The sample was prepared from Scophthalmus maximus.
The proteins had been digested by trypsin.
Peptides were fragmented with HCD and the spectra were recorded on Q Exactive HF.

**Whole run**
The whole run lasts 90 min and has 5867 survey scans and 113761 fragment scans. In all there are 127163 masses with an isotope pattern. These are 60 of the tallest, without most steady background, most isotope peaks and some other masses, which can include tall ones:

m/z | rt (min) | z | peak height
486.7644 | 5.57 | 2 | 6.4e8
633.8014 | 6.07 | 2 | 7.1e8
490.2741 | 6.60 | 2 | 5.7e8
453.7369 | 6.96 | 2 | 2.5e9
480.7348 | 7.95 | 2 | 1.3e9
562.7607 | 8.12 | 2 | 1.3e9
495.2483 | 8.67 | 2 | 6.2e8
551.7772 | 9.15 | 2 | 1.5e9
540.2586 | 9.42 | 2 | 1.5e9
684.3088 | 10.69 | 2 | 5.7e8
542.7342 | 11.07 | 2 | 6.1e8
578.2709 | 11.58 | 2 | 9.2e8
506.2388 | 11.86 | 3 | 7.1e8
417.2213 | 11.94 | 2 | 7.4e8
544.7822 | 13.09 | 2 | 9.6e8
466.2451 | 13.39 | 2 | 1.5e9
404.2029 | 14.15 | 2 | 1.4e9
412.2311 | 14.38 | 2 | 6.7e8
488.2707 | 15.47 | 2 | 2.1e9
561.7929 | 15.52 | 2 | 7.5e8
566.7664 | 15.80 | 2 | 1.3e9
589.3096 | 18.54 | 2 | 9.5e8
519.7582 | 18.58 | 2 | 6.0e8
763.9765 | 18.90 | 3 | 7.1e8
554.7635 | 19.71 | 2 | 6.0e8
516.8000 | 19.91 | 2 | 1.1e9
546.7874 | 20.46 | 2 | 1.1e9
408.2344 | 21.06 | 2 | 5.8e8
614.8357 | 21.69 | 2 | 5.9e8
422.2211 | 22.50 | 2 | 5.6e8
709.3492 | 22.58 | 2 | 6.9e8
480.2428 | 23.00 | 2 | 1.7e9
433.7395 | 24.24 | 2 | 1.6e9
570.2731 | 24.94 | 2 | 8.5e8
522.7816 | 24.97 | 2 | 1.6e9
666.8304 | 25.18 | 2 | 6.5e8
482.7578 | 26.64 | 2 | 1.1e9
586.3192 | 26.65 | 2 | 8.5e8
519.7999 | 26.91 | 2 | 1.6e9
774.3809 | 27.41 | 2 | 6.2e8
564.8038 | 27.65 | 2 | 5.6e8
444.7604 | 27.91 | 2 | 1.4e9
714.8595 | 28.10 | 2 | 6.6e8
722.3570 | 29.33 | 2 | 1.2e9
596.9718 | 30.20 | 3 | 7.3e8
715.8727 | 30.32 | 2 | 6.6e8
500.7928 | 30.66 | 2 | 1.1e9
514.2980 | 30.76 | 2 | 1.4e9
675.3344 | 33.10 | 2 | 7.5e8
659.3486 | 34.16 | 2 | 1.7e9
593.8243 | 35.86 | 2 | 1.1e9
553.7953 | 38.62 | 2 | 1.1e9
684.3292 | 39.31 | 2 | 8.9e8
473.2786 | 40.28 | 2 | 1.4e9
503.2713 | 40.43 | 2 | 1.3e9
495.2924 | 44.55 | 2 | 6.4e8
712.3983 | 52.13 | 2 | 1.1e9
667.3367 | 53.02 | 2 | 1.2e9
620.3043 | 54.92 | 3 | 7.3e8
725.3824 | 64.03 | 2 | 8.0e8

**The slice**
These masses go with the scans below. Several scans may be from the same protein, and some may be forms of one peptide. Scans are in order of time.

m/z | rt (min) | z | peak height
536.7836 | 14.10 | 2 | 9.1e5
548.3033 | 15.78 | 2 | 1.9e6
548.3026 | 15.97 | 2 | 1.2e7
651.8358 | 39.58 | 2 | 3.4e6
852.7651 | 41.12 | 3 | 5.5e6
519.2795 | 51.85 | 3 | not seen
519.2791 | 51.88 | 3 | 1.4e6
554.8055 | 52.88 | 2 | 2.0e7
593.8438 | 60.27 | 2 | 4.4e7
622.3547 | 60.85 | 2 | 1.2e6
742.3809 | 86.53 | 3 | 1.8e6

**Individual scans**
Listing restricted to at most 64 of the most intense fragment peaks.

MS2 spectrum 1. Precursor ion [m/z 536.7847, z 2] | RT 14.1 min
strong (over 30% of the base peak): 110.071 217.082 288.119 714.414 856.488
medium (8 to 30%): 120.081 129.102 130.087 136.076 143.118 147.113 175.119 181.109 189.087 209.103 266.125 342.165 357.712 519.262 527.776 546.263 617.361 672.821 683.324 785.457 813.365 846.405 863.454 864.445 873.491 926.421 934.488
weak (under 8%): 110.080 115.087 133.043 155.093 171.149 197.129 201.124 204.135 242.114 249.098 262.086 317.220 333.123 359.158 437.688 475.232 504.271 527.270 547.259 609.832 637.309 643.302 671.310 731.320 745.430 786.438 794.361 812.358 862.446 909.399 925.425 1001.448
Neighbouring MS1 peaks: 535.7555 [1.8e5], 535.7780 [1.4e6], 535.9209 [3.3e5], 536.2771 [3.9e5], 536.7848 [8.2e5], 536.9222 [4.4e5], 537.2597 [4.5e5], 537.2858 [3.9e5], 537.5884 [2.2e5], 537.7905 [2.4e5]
Peak identities: y1 at 175.119, a2 at 189.087, b2 at 217.082, b3 at 288.119, y6++ at 357.712, b4 at 359.158, precursor-H2O++ at 527.776, y5 at 617.361, y6 at 714.414, y7 at 785.457, y8 at 856.488
What it could be: {"SEAAPIETVR": 0.99}
Source protein: Alpha-2-macroglobulin (SMAX5B_008390, A0A2U9B3I5)

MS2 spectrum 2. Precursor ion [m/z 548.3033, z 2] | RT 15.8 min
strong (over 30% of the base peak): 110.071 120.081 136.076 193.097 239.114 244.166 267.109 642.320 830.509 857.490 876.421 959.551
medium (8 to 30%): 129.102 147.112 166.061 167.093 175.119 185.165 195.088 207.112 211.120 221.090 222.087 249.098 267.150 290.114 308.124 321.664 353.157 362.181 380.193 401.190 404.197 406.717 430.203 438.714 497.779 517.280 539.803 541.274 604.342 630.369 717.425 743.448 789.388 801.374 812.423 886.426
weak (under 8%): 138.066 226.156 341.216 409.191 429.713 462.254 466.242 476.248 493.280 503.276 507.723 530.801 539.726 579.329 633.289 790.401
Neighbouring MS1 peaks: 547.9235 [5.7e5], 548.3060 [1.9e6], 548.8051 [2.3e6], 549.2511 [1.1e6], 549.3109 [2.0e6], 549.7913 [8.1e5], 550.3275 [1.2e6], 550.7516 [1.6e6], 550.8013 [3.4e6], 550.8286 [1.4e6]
Peak identities: imm. H at 110.071, y1-H2O at 129.102, y1 at 147.112, a2 at 211.120, y2-H2O at 226.156, b2 at 239.114, y2 at 244.166, internal-NLL at 341.216, b3 at 353.157, y3 at 404.197, b4 at 466.242, y8++ at 497.779, y4 at 517.280, b5 at 579.329, y5 at 630.369, y6 at 743.448, y7 at 857.490
What it could be: {"THNLLLC[Carbamidomethyl]PK": 0.99}
Source protein: Alpha-2-macroglobulin (SMAX5B_008390, A0A2U9B3I5)
Likely co-fragmented peptide: HELITQLSR, charge 2, m/z 548.81; its peaks: y1 at 175.119, b2 at 267.109, b3 at 380.193, b4 at 493.280, y5 at 604.342, y6 at 717.425, y7 at 830.509, y8 at 959.551

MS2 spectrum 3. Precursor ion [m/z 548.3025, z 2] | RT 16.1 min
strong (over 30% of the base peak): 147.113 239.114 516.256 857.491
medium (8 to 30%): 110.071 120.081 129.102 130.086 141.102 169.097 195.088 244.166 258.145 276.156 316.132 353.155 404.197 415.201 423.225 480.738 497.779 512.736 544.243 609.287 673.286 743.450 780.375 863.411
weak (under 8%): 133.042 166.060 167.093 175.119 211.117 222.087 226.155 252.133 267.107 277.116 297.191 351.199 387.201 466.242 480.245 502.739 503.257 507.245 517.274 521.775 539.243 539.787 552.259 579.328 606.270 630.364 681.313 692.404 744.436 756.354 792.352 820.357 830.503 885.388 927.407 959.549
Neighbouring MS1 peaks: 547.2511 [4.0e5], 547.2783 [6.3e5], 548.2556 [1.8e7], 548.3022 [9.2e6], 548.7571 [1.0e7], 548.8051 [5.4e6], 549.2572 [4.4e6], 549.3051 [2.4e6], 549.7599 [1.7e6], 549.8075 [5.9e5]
The same precursor as scan 2 and at about the same time. Recurring here: that scan's b5, y1, y2, y3, y5, y6, y7 and y8++.
Peak identities: imm. H at 110.071, y1-H2O at 129.102, y1-NH3 at 130.086, imm. C(cam) at 133.042, y1 at 147.113, a2 at 211.117, y2-H2O at 226.155, b2 at 239.114, y2 at 244.166, b3 at 353.155, y3 at 404.197, b4 at 466.242, y8++ at 497.779, precursor-NH3++ at 539.787, b5 at 579.328, y5 at 630.364, b6 at 692.404, y6 at 743.450, y7 at 857.491
What it could be: {"THNLLLC[Carbamidomethyl]PK": 0.99}
Source protein: Alpha-2-macroglobulin (SMAX5B_008390, A0A2U9B3I5)

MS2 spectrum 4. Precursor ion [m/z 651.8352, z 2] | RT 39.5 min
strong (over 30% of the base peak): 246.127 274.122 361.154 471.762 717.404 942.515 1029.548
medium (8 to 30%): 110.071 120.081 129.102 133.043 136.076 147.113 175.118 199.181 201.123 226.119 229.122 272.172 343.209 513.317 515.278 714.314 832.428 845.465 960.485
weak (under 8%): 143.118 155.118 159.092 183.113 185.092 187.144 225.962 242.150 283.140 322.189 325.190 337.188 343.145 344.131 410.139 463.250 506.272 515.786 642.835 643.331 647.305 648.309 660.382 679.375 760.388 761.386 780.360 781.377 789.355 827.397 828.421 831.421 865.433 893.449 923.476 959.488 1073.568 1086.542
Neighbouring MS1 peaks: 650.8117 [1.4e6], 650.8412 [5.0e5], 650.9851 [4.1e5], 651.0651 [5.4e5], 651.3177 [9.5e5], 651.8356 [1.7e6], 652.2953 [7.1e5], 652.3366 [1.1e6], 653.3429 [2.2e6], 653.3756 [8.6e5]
Peak identities: imm. F at 120.081, a1 at 133.043, y1 at 175.118, internal-LS-H2O at 183.113, internal-SP at 185.092, internal-LS at 201.123, internal-PQ at 226.119, internal-GLA at 242.150, a2 at 246.127, y2 at 272.172, b2 at 274.122, internal-PQG at 283.140, b3-H2O at 343.145, y3 at 343.209, b3 at 361.154, y9-NH3++ at 463.250, y9++ at 471.762, y10-H2O++ at 506.272, y5 at 513.317, y10++ at 515.278, precursor-H2O++ at 642.835, precursor-H2O++ isotope at 643.331, y6 at 660.382, y7 at 717.404, y8 at 845.465, y9 at 942.515, y10 at 1029.548
What it could be: {"C[Carbamidomethyl]LSPQGFGLAPR": 0.99}
Source protein: Alpha-2-macroglobulin (SMAX5B_008390, A0A2U9B3I5)

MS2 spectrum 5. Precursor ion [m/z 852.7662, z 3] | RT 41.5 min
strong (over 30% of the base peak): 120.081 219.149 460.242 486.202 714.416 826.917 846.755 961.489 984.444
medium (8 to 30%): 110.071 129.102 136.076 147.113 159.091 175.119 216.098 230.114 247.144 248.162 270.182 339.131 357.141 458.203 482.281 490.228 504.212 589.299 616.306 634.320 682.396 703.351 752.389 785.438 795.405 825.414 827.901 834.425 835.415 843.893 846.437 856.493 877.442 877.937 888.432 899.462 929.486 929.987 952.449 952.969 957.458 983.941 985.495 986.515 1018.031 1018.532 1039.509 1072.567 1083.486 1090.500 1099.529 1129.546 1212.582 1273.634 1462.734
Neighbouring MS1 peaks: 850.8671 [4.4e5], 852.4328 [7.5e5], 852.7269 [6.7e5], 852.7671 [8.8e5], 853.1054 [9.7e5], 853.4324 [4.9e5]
Relative to scan 1, this peptide measures about 1483.72 Da heavier. Shared peaks include scan 1's y1, y6 and y8.
Peak identities: y1 at 175.119, b3 at 270.182, b8 at 703.351, y6 at 714.416, y7 at 785.438, precursor-H2O+++ at 846.755, y8 at 856.493, b12 at 985.495, y10 at 1072.567, b14 at 1099.529, b15 at 1212.582, y12 at 1273.634
What it could be: {"VVAMSGSAGPAGGGLASNSEAAPIETVR": 0.90, "QTGSFLPATPGLGM[Oxidation]HVEIKDPDTK selected as M+1": 0.05}
Source protein: Alpha-2-macroglobulin (SMAX5B_008390, A0A2U9B3I5)

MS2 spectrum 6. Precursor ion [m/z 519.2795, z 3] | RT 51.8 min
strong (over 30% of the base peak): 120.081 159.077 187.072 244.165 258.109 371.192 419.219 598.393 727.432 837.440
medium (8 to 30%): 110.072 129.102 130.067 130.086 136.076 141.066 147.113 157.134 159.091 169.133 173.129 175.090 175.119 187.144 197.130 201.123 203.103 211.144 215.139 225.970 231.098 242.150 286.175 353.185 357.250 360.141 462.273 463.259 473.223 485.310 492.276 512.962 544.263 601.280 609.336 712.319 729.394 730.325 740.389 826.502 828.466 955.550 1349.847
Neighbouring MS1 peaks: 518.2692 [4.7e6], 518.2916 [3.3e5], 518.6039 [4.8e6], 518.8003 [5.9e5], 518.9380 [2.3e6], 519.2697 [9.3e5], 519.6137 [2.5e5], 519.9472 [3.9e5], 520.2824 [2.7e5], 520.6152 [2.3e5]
Peak identities: y1-H2O at 129.102, y1-NH3 at 130.086, y1 at 147.113, a2 at 159.077, b2 at 187.072, internal-LT-CO at 187.144, internal-LT-H2O at 197.130, internal-TE-CO at 203.103, internal-LP at 211.144, internal-LT at 215.139, internal-TE at 231.098, internal-LQ at 242.150, y2 at 244.165, b3 at 258.109, internal-ALT at 286.175, b4-H2O at 353.185, y3 at 357.250, internal-TEE at 360.141, b4 at 371.192, internal-LTEE at 473.223, y4 at 485.310, y5 at 598.393, b6 at 601.280, b7-H2O at 712.319, y6 at 727.432, b7 at 730.325, y7 at 826.502, y8 at 955.550
What it could be: {"GEALTEEVELQLPK": 0.99}
Source protein: Alpha-2-macroglobulin (SMAX5B_008390, A0A2U9B3I5)

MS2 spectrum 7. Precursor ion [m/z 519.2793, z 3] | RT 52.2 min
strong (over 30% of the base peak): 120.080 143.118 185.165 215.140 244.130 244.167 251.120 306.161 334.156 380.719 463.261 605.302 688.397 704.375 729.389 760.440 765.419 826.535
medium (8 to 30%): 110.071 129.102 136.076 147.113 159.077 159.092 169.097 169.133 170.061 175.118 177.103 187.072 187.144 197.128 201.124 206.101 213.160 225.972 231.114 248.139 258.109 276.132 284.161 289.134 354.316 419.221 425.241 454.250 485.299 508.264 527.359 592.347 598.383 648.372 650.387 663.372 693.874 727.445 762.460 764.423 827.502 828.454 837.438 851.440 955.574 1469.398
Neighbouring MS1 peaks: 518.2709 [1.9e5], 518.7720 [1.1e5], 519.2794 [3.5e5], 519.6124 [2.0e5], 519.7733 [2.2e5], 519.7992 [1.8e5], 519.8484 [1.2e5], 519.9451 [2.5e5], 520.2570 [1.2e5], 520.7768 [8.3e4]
Same precursor as scan 6 and at about the same time. Recurring here: that scan's b2, b3, y1, y2, y4, y5 and y6.
Peak identities: y1-H2O at 129.102, y1 at 147.113, a2 at 159.077, b2 at 187.072, y2 at 244.167, b3 at 258.109, y4 at 485.299, y5 at 598.383, y6 at 727.445
What it could be: {"GEALTEEVELQLPK": 0.90}
Source protein: Alpha-2-macroglobulin (SMAX5B_008390, A0A2U9B3I5)

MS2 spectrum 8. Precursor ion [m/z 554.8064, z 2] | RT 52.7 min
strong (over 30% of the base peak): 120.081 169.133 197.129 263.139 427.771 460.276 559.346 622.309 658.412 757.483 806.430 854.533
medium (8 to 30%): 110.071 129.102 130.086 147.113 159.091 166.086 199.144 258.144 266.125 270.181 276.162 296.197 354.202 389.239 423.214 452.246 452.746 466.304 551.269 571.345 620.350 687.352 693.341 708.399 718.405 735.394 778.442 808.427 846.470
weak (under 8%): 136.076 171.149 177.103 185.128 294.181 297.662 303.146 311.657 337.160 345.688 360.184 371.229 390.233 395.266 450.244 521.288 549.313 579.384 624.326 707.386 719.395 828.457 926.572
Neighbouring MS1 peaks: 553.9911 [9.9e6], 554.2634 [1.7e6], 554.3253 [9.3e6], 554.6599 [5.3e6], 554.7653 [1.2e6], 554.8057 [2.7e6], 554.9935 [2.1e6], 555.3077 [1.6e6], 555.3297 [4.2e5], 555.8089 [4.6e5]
Peak identities: imm. F at 120.081, y1 at 166.086, b2 at 258.144, y2 at 263.139, b3-NH3 at 354.202, b3 at 371.229, b5 at 571.345, b7-H2O at 828.457, b7 at 846.470
What it could be: {"KEITVFQPF": 0.99}
Source protein: Alpha-2-macroglobulin (SMAX5B_008390, A0A2U9B3I5)

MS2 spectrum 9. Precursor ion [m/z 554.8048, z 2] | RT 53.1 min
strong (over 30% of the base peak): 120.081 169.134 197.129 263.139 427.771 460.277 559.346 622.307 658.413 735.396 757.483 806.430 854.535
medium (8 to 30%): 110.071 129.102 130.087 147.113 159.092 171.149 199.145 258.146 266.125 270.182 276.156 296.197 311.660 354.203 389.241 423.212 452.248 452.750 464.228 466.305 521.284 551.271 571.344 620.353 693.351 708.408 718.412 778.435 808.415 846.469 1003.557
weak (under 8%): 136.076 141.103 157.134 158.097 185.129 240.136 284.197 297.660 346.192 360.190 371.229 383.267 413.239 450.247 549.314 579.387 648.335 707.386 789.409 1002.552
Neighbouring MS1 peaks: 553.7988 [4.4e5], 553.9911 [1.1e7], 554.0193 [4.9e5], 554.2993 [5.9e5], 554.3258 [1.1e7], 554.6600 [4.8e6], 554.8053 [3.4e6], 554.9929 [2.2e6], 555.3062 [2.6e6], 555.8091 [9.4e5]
The same precursor as scan 8 and at about the same time. Shared peaks include that scan's b2, b3, b5, b7 and y2.
Peak identities: imm. F at 120.081, b2-H2O at 240.136, b2 at 258.146, y2 at 263.139, b3-NH3 at 354.203, b3 at 371.229, b5 at 571.344, b6 at 718.412, b7 at 846.469
What it could be: {"KEITVFQPF": 0.98}
Source protein: Alpha-2-macroglobulin (SMAX5B_008390, A0A2U9B3I5)

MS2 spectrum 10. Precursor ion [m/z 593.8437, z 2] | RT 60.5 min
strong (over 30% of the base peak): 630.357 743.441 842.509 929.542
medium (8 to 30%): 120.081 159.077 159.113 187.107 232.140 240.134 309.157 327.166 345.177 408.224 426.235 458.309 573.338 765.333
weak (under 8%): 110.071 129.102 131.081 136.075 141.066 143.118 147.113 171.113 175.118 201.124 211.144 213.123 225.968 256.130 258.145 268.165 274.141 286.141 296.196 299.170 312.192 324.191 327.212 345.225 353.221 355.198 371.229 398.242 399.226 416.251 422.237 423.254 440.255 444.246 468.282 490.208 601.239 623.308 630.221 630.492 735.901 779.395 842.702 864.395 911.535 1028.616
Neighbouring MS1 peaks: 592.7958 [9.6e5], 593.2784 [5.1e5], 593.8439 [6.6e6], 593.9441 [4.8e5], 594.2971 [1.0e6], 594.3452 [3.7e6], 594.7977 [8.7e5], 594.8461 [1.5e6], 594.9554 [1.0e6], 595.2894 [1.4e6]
Peak identities: a2 at 131.081, b2-H2O at 141.066, internal-LG-CO at 143.118, b2 at 159.077, internal-SV-CO at 159.113, internal-LG at 171.113, y1 at 175.118, internal-SV at 187.107, y2 at 232.140, b3-H2O at 240.134, internal-SVS-H2O at 256.130, b3 at 258.145, internal-SVS at 274.141, internal-LGD at 286.141, b4-H2O at 327.166, y3-H2O at 327.212, b4 at 345.177, y3 at 345.225, internal-LGDI at 399.226, a5 at 416.251, b5-H2O at 426.235, b5 at 444.246, y4 at 458.309, y5 at 573.338, y6 at 630.357, y7 at 743.441, y8 at 842.509, y9-H2O at 911.535, y9 at 929.542, y10 at 1028.616
What it could be: {"ASVSVLGDILGR": 0.99}
Source protein: Alpha-2-macroglobulin (SMAX5B_008390, A0A2U9B3I5)

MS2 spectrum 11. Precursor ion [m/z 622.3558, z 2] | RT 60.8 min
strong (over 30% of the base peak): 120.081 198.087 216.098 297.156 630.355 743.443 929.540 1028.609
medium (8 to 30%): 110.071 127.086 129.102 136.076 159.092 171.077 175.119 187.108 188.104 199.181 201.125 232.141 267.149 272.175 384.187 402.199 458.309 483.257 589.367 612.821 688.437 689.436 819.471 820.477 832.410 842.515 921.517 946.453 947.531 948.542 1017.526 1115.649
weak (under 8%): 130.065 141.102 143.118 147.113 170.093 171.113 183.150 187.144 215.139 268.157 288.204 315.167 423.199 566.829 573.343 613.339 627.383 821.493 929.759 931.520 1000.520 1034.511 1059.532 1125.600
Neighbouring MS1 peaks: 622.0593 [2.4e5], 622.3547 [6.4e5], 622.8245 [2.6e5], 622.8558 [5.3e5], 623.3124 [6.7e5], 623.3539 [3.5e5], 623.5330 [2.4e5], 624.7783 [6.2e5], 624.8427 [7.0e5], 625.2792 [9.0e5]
Against scan 10, this peptide measures about 57.02 Da heavier. Recurring here: scan 10's y2, y4, y5, y6, y7, y8, y9 and y10. Shifted by that mass: that scan's b2 to 216.098, b3 to 315.167, b4 to 402.199.
Peak identities: internal-LG-CO at 143.118, internal-LG at 171.113, y1 at 175.119, internal-SV at 187.108, a2 at 188.104, b2-H2O at 198.087, b2 at 216.098, y2 at 232.141, b3-H2O at 297.156, b3 at 315.167, b4-H2O at 384.187, b4 at 402.199, y4 at 458.309, b5-H2O at 483.257, y5 at 573.343, y6 at 630.355, y7 at 743.443, y8 at 842.515, y9 at 929.540, y10 at 1028.609, y11 at 1115.649
What it could be: {"[Carbamidomethyl]-ASVSVLGDILGR": 0.85}
Source protein: Alpha-2-macroglobulin (SMAX5B_008390, A0A2U9B3I5)

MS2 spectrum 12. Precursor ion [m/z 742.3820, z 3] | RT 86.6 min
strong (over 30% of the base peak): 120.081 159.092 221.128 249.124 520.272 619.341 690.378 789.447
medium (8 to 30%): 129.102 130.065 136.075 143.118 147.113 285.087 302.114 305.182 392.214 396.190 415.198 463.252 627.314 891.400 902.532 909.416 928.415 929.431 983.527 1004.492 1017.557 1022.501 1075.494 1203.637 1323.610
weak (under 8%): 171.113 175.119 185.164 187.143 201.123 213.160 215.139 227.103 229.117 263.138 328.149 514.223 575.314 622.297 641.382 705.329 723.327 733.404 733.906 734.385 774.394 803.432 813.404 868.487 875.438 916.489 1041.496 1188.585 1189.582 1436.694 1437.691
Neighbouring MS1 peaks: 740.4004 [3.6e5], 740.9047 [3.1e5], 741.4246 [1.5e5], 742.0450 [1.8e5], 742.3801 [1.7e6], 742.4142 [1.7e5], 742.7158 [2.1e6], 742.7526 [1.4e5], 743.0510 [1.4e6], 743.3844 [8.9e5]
Peak identities: imm. F at 120.081, y1-H2O at 129.102, internal-VA-CO at 143.118, y1 at 147.113, imm. W at 159.092, internal-VA at 171.113, internal-LV-CO at 185.164, internal-DL-CO at 201.123, internal-LV at 213.160, a2 at 221.128, internal-PE at 227.103, internal-DL at 229.117, b2 at 249.124, internal-WD at 302.114, y3 at 305.182, internal-PET at 328.149, y4 at 392.214, b3 at 396.190, internal-IWD at 415.198, y5 at 463.252, y6 at 520.272, y7 at 619.341, internal-PETWI at 627.314, y8 at 690.378, b6-H2O at 705.329, y9 at 789.447, b7-H2O at 891.400, y10 at 902.532, b7 at 909.416, b8-H2O at 1004.492, y11 at 1017.557, b8 at 1022.501, y12 at 1203.637, b10 at 1323.610, b11 at 1436.694, b11 isotope at 1437.691
What it could be: {"TFFPETWIWDLVAVGASGTK": 0.99}
Source protein: Alpha-2-macroglobulin (SMAX5B_008390, A0A2U9B3I5)

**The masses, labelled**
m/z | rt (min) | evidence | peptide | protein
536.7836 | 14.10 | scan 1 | SEAAPIETVR | Alpha-2-macroglobulin (A0A2U9B3I5)
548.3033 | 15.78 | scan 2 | THNLLLC[Carbamidomethyl]PK | Alpha-2-macroglobulin (A0A2U9B3I5)
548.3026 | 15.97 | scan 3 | THNLLLC[Carbamidomethyl]PK | Alpha-2-macroglobulin (A0A2U9B3I5)
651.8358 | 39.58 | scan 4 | C[Carbamidomethyl]LSPQGFGLAPR | Alpha-2-macroglobulin (A0A2U9B3I5)
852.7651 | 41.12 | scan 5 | VVAMSGSAGPAGGGLASNSEAAPIETVR | Alpha-2-macroglobulin (A0A2U9B3I5)
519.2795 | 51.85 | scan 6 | GEALTEEVELQLPK | Alpha-2-macroglobulin (A0A2U9B3I5)
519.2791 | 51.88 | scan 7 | GEALTEEVELQLPK | Alpha-2-macroglobulin (A0A2U9B3I5)
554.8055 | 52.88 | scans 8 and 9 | KEITVFQPF | Alpha-2-macroglobulin (A0A2U9B3I5)
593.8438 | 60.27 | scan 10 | ASVSVLGDILGR | Alpha-2-macroglobulin (A0A2U9B3I5)
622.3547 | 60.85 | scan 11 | [Carbamidomethyl]-ASVSVLGDILGR | Alpha-2-macroglobulin (A0A2U9B3I5)
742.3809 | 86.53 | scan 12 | TFFPETWIWDLVAVGASGTK | Alpha-2-macroglobulin (A0A2U9B3I5)

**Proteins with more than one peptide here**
- Scans 1, 2, 3, 4, 5, 6, 7, 8, 9, 10, 11 and 12: 8 peptides of Alpha-2-macroglobulin (SMAX5B_008390, A0A2U9B3I5). These scans cover residues 725-772, 791-811, 934-956 and 965-976 of its 1927 residues.